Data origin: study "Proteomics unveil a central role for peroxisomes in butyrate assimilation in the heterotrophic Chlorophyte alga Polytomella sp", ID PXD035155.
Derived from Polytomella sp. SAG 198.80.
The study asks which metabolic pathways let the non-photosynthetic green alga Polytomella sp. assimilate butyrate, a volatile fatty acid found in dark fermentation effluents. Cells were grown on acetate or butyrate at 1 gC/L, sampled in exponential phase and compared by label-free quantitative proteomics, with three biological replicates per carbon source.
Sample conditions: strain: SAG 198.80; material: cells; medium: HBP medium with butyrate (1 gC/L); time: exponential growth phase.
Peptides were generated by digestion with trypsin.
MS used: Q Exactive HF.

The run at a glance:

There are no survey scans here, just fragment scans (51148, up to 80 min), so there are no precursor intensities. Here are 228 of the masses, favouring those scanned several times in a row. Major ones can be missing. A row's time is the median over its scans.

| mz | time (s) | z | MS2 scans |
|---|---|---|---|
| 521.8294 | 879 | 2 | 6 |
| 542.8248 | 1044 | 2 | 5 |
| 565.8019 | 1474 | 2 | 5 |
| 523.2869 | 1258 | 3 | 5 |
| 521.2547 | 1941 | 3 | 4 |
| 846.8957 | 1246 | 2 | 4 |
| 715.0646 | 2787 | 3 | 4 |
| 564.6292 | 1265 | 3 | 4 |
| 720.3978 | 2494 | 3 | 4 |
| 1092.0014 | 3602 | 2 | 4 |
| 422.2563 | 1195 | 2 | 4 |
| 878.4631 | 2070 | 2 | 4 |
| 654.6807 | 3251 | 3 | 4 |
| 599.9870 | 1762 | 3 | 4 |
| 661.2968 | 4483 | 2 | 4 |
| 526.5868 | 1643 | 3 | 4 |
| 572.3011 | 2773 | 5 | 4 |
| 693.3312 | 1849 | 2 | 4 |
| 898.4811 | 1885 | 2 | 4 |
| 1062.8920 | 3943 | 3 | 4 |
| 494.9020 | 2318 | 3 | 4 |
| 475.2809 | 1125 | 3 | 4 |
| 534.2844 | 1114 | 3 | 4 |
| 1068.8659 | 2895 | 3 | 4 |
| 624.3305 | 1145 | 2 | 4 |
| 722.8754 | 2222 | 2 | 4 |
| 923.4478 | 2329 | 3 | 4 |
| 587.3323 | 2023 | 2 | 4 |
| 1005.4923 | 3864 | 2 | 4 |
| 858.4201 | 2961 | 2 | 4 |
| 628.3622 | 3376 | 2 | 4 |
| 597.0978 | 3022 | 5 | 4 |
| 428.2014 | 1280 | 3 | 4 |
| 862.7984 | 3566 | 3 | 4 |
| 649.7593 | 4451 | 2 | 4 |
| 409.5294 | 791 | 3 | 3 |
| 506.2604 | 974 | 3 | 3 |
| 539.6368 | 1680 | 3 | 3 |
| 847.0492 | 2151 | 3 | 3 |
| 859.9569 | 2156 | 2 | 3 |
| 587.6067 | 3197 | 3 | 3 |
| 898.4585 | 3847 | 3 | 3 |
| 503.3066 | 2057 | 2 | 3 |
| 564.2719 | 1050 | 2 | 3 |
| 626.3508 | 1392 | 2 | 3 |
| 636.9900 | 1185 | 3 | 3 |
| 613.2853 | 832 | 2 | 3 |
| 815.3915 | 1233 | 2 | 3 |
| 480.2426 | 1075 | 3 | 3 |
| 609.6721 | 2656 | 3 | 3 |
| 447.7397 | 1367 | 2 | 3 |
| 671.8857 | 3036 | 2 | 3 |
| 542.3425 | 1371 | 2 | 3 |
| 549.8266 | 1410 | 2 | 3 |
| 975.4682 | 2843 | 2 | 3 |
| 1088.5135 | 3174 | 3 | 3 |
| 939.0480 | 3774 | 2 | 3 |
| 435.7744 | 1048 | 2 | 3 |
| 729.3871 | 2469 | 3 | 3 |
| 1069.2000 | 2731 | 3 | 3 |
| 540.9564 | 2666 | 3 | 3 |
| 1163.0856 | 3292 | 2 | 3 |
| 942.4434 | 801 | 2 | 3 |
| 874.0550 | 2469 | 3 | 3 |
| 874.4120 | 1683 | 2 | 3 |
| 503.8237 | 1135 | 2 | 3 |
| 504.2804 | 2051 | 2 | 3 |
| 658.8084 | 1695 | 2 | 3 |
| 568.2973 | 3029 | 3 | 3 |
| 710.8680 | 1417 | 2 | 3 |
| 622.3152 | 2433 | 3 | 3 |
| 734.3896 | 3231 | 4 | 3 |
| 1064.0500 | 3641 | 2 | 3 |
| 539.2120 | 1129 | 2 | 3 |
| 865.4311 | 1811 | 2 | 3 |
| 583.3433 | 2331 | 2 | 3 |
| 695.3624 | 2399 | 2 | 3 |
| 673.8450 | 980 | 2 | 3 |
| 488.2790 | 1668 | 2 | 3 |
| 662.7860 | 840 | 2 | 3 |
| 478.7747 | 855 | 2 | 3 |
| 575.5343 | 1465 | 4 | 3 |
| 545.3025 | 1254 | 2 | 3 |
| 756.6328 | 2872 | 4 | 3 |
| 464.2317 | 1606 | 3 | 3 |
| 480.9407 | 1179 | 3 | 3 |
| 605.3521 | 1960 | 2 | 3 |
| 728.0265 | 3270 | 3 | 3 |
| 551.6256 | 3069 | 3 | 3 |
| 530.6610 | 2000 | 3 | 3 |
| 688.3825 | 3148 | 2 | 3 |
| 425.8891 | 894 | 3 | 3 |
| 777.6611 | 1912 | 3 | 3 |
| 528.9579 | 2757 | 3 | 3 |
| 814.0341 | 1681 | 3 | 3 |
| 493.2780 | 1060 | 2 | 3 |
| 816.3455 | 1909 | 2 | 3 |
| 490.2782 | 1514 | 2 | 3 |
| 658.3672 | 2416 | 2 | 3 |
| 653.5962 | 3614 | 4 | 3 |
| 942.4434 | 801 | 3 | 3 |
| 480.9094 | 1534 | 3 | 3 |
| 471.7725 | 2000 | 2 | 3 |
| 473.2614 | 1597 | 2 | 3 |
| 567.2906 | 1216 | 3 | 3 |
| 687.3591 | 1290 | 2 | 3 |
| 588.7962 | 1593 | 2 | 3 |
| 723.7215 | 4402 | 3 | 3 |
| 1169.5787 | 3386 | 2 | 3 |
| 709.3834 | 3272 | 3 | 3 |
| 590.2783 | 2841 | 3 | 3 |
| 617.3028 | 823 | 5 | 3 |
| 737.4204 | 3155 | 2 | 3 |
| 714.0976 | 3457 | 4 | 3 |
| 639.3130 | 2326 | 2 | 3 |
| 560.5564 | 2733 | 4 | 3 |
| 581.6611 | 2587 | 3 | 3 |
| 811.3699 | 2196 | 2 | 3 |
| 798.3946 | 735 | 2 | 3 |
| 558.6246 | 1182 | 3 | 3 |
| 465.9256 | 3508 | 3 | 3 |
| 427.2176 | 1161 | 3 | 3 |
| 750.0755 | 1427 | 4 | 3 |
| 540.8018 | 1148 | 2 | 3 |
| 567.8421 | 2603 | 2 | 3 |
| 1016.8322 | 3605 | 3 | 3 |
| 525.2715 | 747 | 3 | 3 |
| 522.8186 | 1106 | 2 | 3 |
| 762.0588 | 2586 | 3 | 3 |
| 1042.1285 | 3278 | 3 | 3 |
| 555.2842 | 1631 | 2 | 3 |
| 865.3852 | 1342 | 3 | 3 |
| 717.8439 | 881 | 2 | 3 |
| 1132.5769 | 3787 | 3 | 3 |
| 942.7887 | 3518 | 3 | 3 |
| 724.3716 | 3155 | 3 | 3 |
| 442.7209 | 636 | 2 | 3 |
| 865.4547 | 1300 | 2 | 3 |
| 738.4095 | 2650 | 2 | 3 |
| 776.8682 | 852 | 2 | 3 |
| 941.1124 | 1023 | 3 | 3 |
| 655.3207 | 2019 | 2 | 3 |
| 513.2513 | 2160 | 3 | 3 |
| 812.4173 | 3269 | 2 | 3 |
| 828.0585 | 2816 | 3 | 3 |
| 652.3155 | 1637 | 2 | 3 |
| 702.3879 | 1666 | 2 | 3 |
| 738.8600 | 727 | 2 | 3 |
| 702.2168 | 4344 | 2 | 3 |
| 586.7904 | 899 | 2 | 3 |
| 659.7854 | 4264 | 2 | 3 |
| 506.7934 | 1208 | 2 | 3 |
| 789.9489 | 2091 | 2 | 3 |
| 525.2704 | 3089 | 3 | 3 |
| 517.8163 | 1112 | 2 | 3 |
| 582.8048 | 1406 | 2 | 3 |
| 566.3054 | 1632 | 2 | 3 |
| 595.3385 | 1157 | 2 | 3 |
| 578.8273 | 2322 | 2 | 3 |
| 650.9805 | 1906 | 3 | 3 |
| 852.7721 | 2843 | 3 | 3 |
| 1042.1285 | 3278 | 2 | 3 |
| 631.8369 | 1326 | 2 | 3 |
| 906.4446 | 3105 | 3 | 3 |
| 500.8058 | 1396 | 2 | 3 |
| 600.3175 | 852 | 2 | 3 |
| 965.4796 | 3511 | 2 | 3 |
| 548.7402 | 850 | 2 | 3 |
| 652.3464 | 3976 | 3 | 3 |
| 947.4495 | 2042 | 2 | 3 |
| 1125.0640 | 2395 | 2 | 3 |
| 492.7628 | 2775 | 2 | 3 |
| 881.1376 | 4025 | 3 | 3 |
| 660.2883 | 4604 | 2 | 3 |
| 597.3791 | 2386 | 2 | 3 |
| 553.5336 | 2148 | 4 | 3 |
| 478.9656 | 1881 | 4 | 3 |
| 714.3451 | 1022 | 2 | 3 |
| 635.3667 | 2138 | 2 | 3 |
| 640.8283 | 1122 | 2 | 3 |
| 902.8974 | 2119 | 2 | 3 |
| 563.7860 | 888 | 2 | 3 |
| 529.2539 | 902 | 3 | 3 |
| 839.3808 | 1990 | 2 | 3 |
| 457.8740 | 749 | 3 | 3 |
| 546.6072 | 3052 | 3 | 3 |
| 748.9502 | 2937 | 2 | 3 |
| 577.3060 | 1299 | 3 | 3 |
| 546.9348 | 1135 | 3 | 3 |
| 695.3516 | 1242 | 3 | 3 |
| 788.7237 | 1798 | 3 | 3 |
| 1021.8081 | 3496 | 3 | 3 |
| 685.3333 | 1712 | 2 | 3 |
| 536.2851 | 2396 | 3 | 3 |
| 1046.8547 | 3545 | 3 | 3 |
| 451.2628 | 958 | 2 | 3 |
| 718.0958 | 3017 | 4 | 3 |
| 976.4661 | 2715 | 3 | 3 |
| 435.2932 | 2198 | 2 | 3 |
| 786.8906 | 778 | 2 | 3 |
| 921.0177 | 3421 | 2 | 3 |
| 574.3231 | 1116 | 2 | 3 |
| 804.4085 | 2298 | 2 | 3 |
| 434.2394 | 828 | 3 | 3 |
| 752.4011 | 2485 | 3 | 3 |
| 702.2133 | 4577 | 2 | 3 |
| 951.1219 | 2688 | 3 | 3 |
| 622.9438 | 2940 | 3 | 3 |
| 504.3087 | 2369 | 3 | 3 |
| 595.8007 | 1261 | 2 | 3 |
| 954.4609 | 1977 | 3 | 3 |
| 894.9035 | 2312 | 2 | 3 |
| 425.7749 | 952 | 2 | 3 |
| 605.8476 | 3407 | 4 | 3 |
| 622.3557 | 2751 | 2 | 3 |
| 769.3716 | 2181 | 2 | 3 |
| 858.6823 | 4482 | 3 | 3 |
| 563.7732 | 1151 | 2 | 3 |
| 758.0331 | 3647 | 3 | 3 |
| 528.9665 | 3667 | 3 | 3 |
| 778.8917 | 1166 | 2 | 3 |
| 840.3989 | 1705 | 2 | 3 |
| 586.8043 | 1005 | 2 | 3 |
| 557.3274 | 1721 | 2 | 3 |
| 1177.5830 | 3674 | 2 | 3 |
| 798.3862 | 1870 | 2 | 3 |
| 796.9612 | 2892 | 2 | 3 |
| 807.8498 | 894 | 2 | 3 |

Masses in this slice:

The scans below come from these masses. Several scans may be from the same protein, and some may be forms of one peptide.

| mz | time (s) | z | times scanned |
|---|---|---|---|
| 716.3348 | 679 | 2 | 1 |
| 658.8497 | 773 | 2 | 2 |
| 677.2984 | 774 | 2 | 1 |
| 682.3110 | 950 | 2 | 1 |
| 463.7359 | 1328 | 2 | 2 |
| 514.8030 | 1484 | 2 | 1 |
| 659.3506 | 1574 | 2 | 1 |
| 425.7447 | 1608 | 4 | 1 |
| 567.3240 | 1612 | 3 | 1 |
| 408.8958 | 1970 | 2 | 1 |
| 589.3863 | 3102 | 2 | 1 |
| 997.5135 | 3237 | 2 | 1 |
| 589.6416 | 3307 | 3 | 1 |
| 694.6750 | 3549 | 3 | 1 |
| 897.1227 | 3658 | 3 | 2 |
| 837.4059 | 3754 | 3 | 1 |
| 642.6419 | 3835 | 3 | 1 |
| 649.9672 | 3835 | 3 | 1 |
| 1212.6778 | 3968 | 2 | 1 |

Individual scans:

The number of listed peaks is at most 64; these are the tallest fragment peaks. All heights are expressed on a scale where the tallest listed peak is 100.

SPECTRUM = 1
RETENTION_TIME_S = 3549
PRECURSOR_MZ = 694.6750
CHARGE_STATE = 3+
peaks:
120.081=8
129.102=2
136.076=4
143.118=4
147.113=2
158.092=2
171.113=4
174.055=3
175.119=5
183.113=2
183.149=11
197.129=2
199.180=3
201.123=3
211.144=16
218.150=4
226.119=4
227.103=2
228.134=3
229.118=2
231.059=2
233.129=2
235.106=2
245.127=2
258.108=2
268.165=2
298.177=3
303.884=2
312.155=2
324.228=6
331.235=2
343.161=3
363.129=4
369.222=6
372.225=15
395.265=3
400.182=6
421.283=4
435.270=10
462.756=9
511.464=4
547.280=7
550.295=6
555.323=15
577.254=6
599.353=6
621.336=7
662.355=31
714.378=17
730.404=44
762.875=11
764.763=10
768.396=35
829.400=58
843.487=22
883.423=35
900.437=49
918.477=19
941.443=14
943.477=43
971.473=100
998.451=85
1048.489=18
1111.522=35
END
Assignment: RISELDDAAIDDFADLFR - 99%
Protein: Uncharacterized protein (PPAR00522_LOCUS17100, A0A7S0YMV7, Polytomella parva)
Ions assigned:
- 120.081: F immonium
- 158.092: y1-NH3
- 175.119: y1
- 183.113: int IS-H2O
- 201.123: int IS
- 229.118: int LD
- 231.059: int DD
- 258.108: int DAA
- 435.270: y3
- 550.295: y4
- 599.353: b5
- 621.336: y5
- 714.378: b6
- 768.396: y6
- 829.400: b7
- 883.423: y7
- 900.437: b8
- 943.477: a9
- 971.473: b9
- 998.451: y8
- 1111.522: y9

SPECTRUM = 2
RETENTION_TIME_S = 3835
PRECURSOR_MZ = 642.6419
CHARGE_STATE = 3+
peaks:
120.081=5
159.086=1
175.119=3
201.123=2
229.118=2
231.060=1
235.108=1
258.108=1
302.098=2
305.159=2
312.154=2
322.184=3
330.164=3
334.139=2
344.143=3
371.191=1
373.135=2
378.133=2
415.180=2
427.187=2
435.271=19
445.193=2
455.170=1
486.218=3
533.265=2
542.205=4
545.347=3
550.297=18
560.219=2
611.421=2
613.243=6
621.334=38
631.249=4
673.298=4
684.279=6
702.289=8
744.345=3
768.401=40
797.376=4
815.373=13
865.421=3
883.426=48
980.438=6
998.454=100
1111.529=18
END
Relative to scan 1, the neutral mass is about 156.10 Da lighter. Shared peaks include that scan's y1, y3, y4, y5, y6, y7, y8 and y9. Moved by the same mass: that scan's b7 to 673.298 (b6 here), b8 to 744.345 (b7 here), b9 to 815.373 (b8 here).
Assignment: ISELDDAAIDDFADLFR - 99%
Protein: Uncharacterized protein (PPAR00522_LOCUS17100, A0A7S0YMV7, Polytomella parva)
Ions assigned:
- 120.081: F immonium
- 175.119: y1
- 201.123: b2
- 229.118: int LD
- 231.060: int DD
- 258.108: int DAA
- 302.098: int DDA
- 305.159: y2-NH3
- 312.154: b3-H2O
- 322.184: y2
- 330.164: b3
- 334.139: int DFA
- 344.143: int LDD
- 371.191: int DAAI
- 373.135: int DDAA
- 415.180: int LDDA
- 435.271: y3
- 445.193: int SELD
- 533.265: y4-NH3
- 550.297: y4
- 621.334: y5
- 673.298: b6
- 744.345: b7
- 768.401: y6
- 797.376: b8-H2O
- 815.373: b8
- 865.421: y7-H2O
- 883.426: y7
- 980.438: y8-H2O
- 998.454: y8
- 1111.529: y9

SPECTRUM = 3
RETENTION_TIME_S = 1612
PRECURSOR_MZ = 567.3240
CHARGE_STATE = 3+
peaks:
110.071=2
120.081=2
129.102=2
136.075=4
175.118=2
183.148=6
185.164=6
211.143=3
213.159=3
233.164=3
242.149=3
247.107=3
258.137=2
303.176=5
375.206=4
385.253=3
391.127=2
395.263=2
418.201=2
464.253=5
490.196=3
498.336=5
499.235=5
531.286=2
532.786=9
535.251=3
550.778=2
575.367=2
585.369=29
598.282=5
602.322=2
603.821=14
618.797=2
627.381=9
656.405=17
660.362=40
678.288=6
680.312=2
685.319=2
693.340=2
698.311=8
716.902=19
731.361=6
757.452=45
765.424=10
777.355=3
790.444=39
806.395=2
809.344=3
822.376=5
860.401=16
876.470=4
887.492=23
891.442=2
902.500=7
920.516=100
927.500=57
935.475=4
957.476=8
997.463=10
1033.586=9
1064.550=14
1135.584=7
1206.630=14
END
Assignment: VAPIIAAHHYELPLR - 99%
Protein: Uncharacterized protein (PPAR00522_LOCUS17100, A0A7S0YMV7, Polytomella parva)
Ions assigned:
- 110.071: H immonium
- 136.075: Y immonium
- 175.118: y1
- 385.253: y3
- 395.263: int APII
- 464.253: y7++
- 498.336: y4
- 532.786: y8++
- 603.821: y10++
- 627.381: y5
- 660.362: y11++
- 716.902: y12++
- 765.424: y13++
- 790.444: y6
- 927.500: y7
- 1064.550: y8
- 1135.584: y9
- 1206.630: y10
Likely interfering peptide: VLYTAPTLVR (2+, m/z 566.84): b2 213.159, y5 585.369, y6 656.405, y7 757.452, y8 920.516

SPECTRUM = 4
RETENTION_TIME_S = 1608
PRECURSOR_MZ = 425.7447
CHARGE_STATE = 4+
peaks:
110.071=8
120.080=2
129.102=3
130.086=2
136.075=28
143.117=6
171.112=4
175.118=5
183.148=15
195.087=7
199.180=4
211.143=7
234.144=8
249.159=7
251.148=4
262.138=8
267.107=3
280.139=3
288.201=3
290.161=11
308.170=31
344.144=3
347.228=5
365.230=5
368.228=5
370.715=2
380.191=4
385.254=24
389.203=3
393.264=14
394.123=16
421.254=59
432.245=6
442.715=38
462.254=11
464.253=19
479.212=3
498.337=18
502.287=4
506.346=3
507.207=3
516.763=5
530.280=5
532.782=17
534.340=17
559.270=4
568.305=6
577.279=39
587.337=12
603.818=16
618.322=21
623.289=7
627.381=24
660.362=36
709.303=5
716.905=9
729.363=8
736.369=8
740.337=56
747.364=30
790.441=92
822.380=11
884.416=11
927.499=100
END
Same neutral mass as scan 3, at another charge and at about the same time. Shared peaks include scan 3's y5, y6, y7, y7++, y8++, y10++, y11++ and y12++.
Assignment: VAPIIAAHHYELPLR - 99%
Protein: Uncharacterized protein (PPAR00522_LOCUS17100, A0A7S0YMV7, Polytomella parva)
Ions assigned:
- 110.071: H immonium
- 136.075: Y immonium
- 143.117: a2
- 171.112: b2
- 175.118: y1
- 183.148: int PI-CO
- 211.143: int PI
- 280.139: int AAH
- 288.201: y2
- 368.228: y3-NH3
- 385.254: y3
- 464.253: y7++
- 498.337: y4
- 532.782: y8++
- 568.305: y9++
- 603.818: y10++
- 627.381: y5
- 660.362: y11++
- 716.905: y12++
- 790.441: y6
- 927.499: y7
Likely interfering peptide: HGLIIYDDLSK (3+, m/z 425.23): b2 195.087, y2 234.144, b3 308.170, y3 347.228, b4 421.254, y4 462.254, b5 534.340, y5 577.279

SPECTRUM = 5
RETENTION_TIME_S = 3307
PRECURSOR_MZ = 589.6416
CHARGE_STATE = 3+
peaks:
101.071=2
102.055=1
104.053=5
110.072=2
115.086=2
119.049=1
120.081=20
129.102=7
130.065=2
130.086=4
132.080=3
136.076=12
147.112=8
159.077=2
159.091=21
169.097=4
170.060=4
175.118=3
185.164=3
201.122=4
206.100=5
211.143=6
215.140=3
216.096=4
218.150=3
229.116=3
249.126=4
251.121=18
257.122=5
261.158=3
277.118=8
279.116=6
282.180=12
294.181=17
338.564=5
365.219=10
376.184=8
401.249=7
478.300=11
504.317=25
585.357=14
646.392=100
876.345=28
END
Assignment: AANVTIDSYWPALFAK - 90%
Protein: 60S acidic ribosomal protein P1 (PPAR00522_LOCUS18494, A0A7S0VDF7, Polytomella parva)
Ions assigned:
- 115.086: a2
- 120.081: F immonium
- 129.102: y1-H2O
- 130.086: y1-NH3
- 136.076: Y immonium
- 147.112: y1
- 159.091: W immonium
- 169.097: int PA
- 201.122: y2-NH3
- 215.140: int TI
- 218.150: y2
- 229.116: int ID
- 257.122: b3
- 261.158: int LF
- 282.180: int PAL
- 365.219: y3
- 478.300: y4
- 646.392: y6

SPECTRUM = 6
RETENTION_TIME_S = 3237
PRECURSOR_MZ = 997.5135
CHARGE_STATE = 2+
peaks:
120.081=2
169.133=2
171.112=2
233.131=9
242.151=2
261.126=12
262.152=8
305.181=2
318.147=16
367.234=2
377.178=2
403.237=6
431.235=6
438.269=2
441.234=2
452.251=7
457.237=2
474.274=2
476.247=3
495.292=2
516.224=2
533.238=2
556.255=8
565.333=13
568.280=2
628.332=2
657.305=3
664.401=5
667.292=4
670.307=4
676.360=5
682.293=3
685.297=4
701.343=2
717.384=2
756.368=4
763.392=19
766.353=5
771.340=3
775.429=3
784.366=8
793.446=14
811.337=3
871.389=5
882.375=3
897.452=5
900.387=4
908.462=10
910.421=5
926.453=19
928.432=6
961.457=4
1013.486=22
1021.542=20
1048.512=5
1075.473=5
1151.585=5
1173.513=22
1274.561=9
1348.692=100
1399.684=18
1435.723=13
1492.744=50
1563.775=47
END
Assignment: M[Oxidation]IGLAGSPTELDEVLFSAK - 99%
Protein: Uncharacterized protein (PPAR00522_LOCUS17100, A0A7S0YMV7, Polytomella parva)
Ions assigned:
- 120.081: F immonium
- 171.112: int IG
- 233.131: a2
- 242.151: int GLA
- 261.126: b2
- 305.181: y3
- 318.147: b3
- 367.234: b4-CH4SO
- 403.237: a4
- 431.235: b4
- 438.269: b5-CH4SO
- 441.234: int PTEL
- 452.251: y4
- 495.292: b6-CH4SO
- 556.255: int PTELD
- 565.333: y5
- 664.401: y6
- 685.297: int PTELDE
- 775.429: y7-H2O
- 793.446: y7
- 908.462: y8
- 1021.542: y9
- 1348.692: y12
- 1435.723: y13
- 1492.744: y14
- 1563.775: y15

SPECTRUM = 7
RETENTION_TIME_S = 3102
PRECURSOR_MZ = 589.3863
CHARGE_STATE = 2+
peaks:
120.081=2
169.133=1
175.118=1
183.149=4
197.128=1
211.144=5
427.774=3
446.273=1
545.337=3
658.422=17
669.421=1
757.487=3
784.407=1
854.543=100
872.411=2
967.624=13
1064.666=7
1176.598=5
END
Assignment: IPIPVLVSLAR - 99%
Protein: Uncharacterized protein (PPAR00522_LOCUS17100, A0A7S0YMV7, Polytomella parva)
Ions assigned:
- 169.133: int PV-CO
- 175.118: y1
- 183.149: a2
- 197.128: int PV
- 211.144: b2
- 427.774: y8++
- 446.273: y4
- 545.337: y5
- 658.422: y6
- 757.487: y7
- 854.543: y8
- 967.624: y9

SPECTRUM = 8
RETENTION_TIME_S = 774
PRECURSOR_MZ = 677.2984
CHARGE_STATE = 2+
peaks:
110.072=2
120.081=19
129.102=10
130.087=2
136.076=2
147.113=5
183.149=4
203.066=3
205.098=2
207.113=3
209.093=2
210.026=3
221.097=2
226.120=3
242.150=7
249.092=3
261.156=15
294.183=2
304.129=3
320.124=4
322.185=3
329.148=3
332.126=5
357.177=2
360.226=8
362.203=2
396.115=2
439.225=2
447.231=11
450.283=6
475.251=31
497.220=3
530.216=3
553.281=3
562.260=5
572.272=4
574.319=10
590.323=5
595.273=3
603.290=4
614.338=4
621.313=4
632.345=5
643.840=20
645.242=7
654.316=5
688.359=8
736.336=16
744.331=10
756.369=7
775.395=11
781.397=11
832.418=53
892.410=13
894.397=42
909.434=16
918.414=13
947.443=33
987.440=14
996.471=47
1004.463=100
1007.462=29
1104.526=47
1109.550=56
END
Assignment: DSFGDGSNVDVNK - 99%
Protein: protein-L-isoaspartate(D-aspartate) O-methyltransferase (PPAR00522_LOCUS15315, A0A7S0YKS6, Polytomella parva)
Ions assigned:
- 120.081: F immonium
- 129.102: y1-H2O
- 130.087: y1-NH3
- 147.113: y1
- 203.066: b2
- 205.098: int FG
- 261.156: y2
- 320.124: int FGD
- 329.148: int NVD
- 332.126: b3-H2O
- 360.226: y3
- 475.251: y4
- 574.319: y5
- 688.359: y6
- 775.395: y7
- 832.418: y8
- 947.443: y9
- 987.440: y10-NH3
- 1004.463: y10

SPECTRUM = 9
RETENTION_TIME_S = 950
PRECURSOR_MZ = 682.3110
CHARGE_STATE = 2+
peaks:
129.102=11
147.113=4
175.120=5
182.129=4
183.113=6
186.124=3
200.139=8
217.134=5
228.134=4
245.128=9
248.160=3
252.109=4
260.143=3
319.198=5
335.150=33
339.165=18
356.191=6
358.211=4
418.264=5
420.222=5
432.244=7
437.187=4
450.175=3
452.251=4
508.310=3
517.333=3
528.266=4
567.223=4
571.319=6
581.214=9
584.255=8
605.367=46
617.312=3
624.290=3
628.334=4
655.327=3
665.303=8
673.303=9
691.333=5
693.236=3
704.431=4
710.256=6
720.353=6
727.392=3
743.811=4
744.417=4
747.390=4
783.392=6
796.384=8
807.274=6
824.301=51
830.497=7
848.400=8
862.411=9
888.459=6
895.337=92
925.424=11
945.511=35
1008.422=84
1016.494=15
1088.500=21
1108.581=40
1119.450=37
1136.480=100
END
Assignment: QVQLANEMDC[Carbamidomethyl]R - 99%
Protein: Uncharacterized protein (PPAR00522_LOCUS17100, A0A7S0YMV7, Polytomella parva)
Ions assigned:
- 175.120: y1
- 200.139: a2
- 228.134: b2
- 335.150: y2
- 339.165: b3-NH3
- 356.191: b3
- 450.175: y3
- 452.251: b4-NH3
- 581.214: y4
- 673.303: precursor-H2O++
- 693.236: y5-NH3
- 710.256: y5
- 783.392: b7
- 807.274: y6-NH3
- 824.301: y6
- 895.337: y7
- 1008.422: y8
- 1119.450: y9-NH3
- 1136.480: y9

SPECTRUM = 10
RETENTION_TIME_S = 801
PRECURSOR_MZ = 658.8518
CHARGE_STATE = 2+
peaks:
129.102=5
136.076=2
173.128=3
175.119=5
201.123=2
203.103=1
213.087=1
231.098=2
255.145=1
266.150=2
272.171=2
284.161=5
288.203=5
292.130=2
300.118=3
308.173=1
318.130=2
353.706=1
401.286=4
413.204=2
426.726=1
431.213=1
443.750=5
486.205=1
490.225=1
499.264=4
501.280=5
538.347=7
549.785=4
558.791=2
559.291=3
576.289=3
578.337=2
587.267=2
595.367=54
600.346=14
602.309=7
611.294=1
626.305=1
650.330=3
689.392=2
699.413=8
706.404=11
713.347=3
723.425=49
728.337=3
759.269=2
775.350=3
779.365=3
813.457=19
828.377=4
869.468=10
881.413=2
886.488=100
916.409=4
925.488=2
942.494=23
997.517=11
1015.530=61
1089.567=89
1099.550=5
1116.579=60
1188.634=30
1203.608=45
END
Assignment: LSTEYQGHIIR - 99%
Protein: Uncharacterized protein (PPAR00522_LOCUS17100, A0A7S0YMV7, Polytomella parva)
Ions assigned:
- 136.076: Y immonium
- 173.128: a2
- 175.119: y1
- 201.123: b2
- 203.103: int TE-CO
- 213.087: int TE-H2O
- 231.098: int TE
- 284.161: b3-H2O
- 288.203: y2
- 292.130: int YQ
- 300.118: int STE-H2O
- 308.173: int GHI
- 318.130: int STE
- 353.706: y6-NH3++
- 401.286: y3
- 413.204: b4-H2O
- 431.213: b4
- 443.750: y7++
- 499.264: y8-H2O++
- 538.347: y4
- 549.785: y9-H2O++
- 558.791: y9++
- 559.291: y9++ M+1
- 578.337: y5-NH3
- 595.367: y5
- 602.309: y10++
- 706.404: y6-NH3
- 723.425: y6
- 869.468: y7-NH3
- 886.488: y7
- 916.409: b8
- 997.517: y8-H2O
- 1015.530: y8
- 1099.550: y9-NH3
- 1116.579: y9
- 1203.608: y10

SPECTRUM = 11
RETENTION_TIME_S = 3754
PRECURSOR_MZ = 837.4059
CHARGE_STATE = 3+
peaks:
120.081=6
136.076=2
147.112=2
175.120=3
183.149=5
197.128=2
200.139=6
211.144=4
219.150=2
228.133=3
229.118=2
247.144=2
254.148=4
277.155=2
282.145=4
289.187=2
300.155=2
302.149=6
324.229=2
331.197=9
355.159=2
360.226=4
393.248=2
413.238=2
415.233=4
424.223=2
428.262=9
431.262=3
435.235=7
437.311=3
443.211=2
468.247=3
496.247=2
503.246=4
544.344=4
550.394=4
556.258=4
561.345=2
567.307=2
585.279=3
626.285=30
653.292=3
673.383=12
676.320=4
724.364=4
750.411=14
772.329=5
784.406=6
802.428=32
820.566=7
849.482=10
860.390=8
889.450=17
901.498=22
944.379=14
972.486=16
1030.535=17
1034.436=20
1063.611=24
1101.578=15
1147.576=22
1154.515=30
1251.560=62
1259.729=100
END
Assignment: ATVAGFENEDFVEAEVEELAAAAK - 99%
Protein: Uncharacterized protein (PPAR00522_LOCUS13961, A0A7S0YJ41, Polytomella parva)
Ions assigned:
- 120.081: F immonium
- 147.112: y1
- 200.139: y2-H2O
- 228.133: int VAG
- 254.148: b3-H2O
- 289.187: y3
- 360.226: y4
- 431.262: y5
- 443.211: int EELA
- 544.344: y6
- 673.383: y7
- 676.320: b7
- 784.406: y8-H2O
- 802.428: y8
- 901.498: y9
- 1030.535: y10
- 1034.436: b10
- 1101.578: y11
Likely interfering peptide: TTPIPVTIVTGFLGAGK (2+, m/z 836.49): b3 300.155, b4 413.238, y8 750.411, y9 849.482, y11 1063.611, y13 1259.729

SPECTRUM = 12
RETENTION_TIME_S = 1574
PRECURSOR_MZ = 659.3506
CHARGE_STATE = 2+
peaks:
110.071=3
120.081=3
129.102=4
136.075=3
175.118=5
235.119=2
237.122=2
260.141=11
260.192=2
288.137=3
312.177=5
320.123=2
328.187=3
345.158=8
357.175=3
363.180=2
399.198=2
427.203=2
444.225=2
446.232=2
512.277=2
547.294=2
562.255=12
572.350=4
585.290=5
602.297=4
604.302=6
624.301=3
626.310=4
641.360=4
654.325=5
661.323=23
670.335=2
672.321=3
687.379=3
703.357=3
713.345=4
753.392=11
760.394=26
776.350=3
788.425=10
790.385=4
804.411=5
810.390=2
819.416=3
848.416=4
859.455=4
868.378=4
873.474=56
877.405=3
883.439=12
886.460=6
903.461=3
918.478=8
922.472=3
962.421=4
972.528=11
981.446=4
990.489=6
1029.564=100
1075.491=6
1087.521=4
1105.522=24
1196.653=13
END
Assignment: IVDMATDIGQVR - 90%
Protein: Kinesin-like protein (PPAR00522_LOCUS997, A0A7S0UPB0, Polytomella parva)
Ions assigned:
- 175.118: y1
- 328.187: b3
- 572.350: y5
- 687.379: y6
- 788.425: y7
- 859.455: y8
- 990.489: y9
- 1087.521: y10-H2O
- 1105.522: y10

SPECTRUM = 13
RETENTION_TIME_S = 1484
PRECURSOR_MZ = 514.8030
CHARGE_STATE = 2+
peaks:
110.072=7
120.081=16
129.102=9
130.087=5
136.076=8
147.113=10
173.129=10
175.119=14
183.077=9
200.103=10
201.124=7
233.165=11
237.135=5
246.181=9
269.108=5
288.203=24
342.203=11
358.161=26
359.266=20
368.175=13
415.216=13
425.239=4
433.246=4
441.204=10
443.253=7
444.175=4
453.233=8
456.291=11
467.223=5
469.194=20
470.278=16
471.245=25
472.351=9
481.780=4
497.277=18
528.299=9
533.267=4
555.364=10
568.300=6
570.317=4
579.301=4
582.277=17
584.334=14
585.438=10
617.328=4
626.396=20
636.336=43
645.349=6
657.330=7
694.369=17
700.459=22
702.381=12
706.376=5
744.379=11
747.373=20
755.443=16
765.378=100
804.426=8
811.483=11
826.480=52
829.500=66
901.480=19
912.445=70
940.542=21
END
Assignment: SLAEAVLAPR isolated at M+2 - 99%
Protein: protein-L-isoaspartate(D-aspartate) O-methyltransferase (PPAR00522_LOCUS15315, A0A7S0YKS6, Polytomella parva)
Ions assigned:
- 173.129: a2
- 175.119: y1
- 201.124: b2
- 456.291: y4
- 470.278: y9++
- 555.364: y5
- 626.396: y6
- 755.443: b8
- 826.480: y8

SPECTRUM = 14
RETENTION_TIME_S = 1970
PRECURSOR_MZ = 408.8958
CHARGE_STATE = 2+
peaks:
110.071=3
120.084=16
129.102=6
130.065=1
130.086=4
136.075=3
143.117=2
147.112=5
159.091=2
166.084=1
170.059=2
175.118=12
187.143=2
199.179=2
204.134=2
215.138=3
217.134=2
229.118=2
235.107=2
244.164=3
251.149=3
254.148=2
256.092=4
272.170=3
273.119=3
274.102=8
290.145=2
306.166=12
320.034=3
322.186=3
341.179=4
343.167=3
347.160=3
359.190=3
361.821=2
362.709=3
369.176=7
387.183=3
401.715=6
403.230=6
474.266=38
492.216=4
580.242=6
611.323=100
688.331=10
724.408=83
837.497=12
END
Assignment: no confident match

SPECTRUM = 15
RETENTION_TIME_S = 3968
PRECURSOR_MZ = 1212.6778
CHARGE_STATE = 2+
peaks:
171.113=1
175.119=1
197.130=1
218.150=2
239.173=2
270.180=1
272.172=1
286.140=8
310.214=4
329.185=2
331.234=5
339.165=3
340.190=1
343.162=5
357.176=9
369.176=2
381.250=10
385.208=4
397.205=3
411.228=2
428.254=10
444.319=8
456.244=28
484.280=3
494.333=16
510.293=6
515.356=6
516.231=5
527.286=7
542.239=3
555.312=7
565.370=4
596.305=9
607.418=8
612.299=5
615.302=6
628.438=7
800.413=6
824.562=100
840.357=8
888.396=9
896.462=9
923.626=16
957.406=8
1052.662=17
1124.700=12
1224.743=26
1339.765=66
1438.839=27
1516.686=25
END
Assignment: AVDGLVASSWVDTAEVPVLAILAK - 99%
Protein: Uncharacterized protein (PPAR00522_LOCUS17100, A0A7S0YMV7, Polytomella parva)
Ions assigned:
- 171.113: b2
- 197.130: int VP
- 218.150: y2
- 270.180: int GLV
- 286.140: b3
- 310.214: int PVL
- 331.234: y3
- 343.162: b4
- 381.250: int PVLA
- 385.208: int VDGL
- 397.205: int AEVP
- 444.319: y4
- 456.244: b5
- 494.333: int PVLAI
- 515.356: y5
- 555.312: b6
- 607.418: int PVLAIL
- 628.438: y6
- 800.413: b9
- 824.562: y8
- 923.626: y9
- 1052.662: y10
- 1224.743: y12
- 1339.765: y13
- 1438.839: y14

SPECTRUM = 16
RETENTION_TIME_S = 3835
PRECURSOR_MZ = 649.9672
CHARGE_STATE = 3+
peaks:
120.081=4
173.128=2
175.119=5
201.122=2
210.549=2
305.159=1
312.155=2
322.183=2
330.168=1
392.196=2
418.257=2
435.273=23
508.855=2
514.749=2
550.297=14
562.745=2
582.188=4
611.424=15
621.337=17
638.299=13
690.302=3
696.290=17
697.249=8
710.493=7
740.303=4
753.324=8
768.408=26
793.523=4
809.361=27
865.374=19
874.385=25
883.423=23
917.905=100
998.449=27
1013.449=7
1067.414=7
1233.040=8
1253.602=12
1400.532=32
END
Compared with scan 2, the neutral mass is about 21.98 Da heavier. Recurring here: that scan's y1, y2, y3, y4, y5, y6, y7 and y8.
Assignment: ISELDDAAIDDFADLFR and a sodium ion in place of a proton (+21.982 Da), position not fixed by the fragments - 90%
Protein: Uncharacterized protein (PPAR00522_LOCUS17100, A0A7S0YMV7, Polytomella parva)
Ions assigned:
- 120.081: F immonium
- 173.128: a2
- 175.119: y1
- 201.122: b2
- 305.159: y2-NH3
- 312.155: b3-H2O
- 322.183: y2
- 330.168: b3
- 435.273: y3
- 550.297: y4
- 621.337: y5
- 753.324: y13++
- 768.408: y6
- 865.374: y15-H2O++
- 874.385: y15++
- 883.423: y7
- 917.905: y16++
- 998.449: y8
- 1253.602: y11

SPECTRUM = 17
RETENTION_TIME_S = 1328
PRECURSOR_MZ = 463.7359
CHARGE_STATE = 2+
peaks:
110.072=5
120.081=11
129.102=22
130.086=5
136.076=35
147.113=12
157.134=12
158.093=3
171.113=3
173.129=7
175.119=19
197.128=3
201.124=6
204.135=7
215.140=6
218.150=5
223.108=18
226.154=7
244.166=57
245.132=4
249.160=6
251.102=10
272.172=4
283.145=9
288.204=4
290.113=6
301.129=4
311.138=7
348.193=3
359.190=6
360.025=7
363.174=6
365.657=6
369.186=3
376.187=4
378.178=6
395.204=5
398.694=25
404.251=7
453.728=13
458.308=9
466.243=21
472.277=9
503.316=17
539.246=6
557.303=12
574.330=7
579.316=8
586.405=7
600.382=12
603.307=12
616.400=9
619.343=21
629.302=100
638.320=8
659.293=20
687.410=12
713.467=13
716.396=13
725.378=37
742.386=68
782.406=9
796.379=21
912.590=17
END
Assignment: GSYFLDPK - 98%
Protein: Uncharacterized protein (PPAR00522_LOCUS13961, A0A7S0YJ41, Polytomella parva)
Ions assigned:
- 120.081: F immonium
- 129.102: y1-H2O
- 130.086: y1-NH3
- 136.076: Y immonium
- 147.113: y1
- 226.154: y2-H2O
- 244.166: y2
- 290.113: b3-H2O
- 359.190: y3
- 472.277: y4
- 619.343: y5
- 782.406: y6

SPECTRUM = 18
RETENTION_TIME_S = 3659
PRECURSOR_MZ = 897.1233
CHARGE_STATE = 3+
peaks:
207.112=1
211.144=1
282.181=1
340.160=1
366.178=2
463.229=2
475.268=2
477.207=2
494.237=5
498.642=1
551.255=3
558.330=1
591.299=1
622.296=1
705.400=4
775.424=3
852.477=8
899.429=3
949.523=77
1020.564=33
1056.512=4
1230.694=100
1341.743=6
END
Assignment: SFANTGLM[Oxidation]AGPGPNQPLAPFFAALQR - 60%
Protein: Uncharacterized protein (PPAR00522_LOCUS17100, A0A7S0YMV7, Polytomella parva), if the peptide is right
Ions assigned:
- 207.112: a2
- 211.144: int PL
- 282.181: int PLA
- 340.160: int PNQ
- 366.178: int FFA
- 463.229: int APFF
- 475.268: y8++
- 494.237: int PGPNQ
- 558.330: y5
- 705.400: y6
- 852.477: y7
- 949.523: y8
- 1020.564: y9
- 1056.512: b12-CH4SO
- 1230.694: y11
- 1341.743: y12-NH3

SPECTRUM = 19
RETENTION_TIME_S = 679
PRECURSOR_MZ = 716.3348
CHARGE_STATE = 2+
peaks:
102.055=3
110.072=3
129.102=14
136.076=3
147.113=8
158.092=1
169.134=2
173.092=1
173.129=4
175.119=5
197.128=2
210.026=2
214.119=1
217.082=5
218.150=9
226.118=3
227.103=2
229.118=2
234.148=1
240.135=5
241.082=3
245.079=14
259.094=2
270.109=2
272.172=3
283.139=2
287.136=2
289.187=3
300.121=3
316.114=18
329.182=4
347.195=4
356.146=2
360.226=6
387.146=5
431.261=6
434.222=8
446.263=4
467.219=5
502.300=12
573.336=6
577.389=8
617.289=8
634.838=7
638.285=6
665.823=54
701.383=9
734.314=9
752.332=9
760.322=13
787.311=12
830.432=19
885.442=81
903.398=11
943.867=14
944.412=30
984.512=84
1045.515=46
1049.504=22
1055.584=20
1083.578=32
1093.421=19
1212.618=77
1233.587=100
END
Assignment: DEAASQEQAAAAAAK - 99%
Protein: Uncharacterized protein (PPAR00522_LOCUS13961, A0A7S0YJ41, Polytomella parva)
Ions assigned:
- 102.055: E immonium
- 129.102: y1-H2O
- 147.113: y1
- 217.082: a2
- 218.150: y2
- 245.079: b2
- 289.187: y3
- 316.114: b3
- 360.226: y4
- 387.146: b4
- 431.261: y5
- 502.300: y6
- 573.336: y7
- 701.383: y8
- 830.432: y9
- 1045.515: y11

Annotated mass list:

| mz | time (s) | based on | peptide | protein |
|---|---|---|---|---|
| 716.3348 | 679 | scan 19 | DEAASQEQAAAAAAK | Uncharacterized protein (A0A7S0YJ41) |
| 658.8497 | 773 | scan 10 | LSTEYQGHIIR | Uncharacterized protein (A0A7S0YMV7) |
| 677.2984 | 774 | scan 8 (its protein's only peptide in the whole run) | DSFGDGSNVDVNK | protein-L-isoaspartate(D-aspartate) O-methyltransferase (A0A7S0YKS6) (rests on one peptide) |
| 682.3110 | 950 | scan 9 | QVQLANEMDC[Carbamidomethyl]R | Uncharacterized protein (A0A7S0YMV7) |
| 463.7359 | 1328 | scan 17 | GSYFLDPK | Uncharacterized protein (A0A7S0YJ41) |
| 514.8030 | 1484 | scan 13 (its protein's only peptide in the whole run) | SLAEAVLAPR isolated at M+2 | protein-L-isoaspartate(D-aspartate) O-methyltransferase (A0A7S0YKS6) (rests on one peptide) |
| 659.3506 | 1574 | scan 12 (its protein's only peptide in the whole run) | IVDMATDIGQVR | Kinesin-like protein (A0A7S0UPB0) (rests on one peptide) |
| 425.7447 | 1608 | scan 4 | VAPIIAAHHYELPLR | Uncharacterized protein (A0A7S0YMV7) |
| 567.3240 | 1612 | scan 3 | VAPIIAAHHYELPLR | Uncharacterized protein (A0A7S0YMV7) |
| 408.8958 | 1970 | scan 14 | no label | - |
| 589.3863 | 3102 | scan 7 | IPIPVLVSLAR | Uncharacterized protein (A0A7S0YMV7) |
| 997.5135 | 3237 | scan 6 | M[Oxidation]IGLAGSPTELDEVLFSAK | Uncharacterized protein (A0A7S0YMV7) |
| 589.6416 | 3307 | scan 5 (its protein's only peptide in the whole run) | AANVTIDSYWPALFAK | 60S acidic ribosomal protein P1 (A0A7S0VDF7) (rests on one peptide) |
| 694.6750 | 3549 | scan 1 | RISELDDAAIDDFADLFR | Uncharacterized protein (A0A7S0YMV7) |
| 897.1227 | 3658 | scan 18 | SFANTGLM[Oxidation]AGPGPNQPLAPFFAALQR (uncertain) | Uncharacterized protein (A0A7S0YMV7), if the peptide is right |
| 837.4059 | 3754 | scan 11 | ATVAGFENEDFVEAEVEELAAAAK | Uncharacterized protein (A0A7S0YJ41) |
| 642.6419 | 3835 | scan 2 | ISELDDAAIDDFADLFR | Uncharacterized protein (A0A7S0YMV7) |
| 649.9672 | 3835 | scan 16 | ISELDDAAIDDFADLFR, carrying a sodium ion in place of a proton (+21.982 Da) at an undetermined site | Uncharacterized protein (A0A7S0YMV7) |
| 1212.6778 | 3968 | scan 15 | AVDGLVASSWVDTAEVPVLAILAK | Uncharacterized protein (A0A7S0YMV7) |

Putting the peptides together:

- Scans 1, 2, 3, 4, 6, 7, 9, 10, 15 and 16: 8 peptides of Uncharacterized protein (PPAR00522_LOCUS17100, A0A7S0YMV7, Polytomella parva). These scans cover residues 97-126, 213-223, 356-370, 375-398, 429-439 and 470-487 of its 499 residues. Scan 18 may belong here too.
- Scans 8 and 13: 2 peptides of protein-L-isoaspartate(D-aspartate) O-methyltransferase (PPAR00522_LOCUS15315, A0A7S0YKS6, Polytomella parva). These scans cover residues 169-178 and 187-199 of its 302 residues.
- Scans 11, 17 and 19: 3 peptides of Uncharacterized protein (PPAR00522_LOCUS13961, A0A7S0YJ41, Polytomella parva). These scans cover residues 191-198, 310-333 and 343-357 of its 397 residues.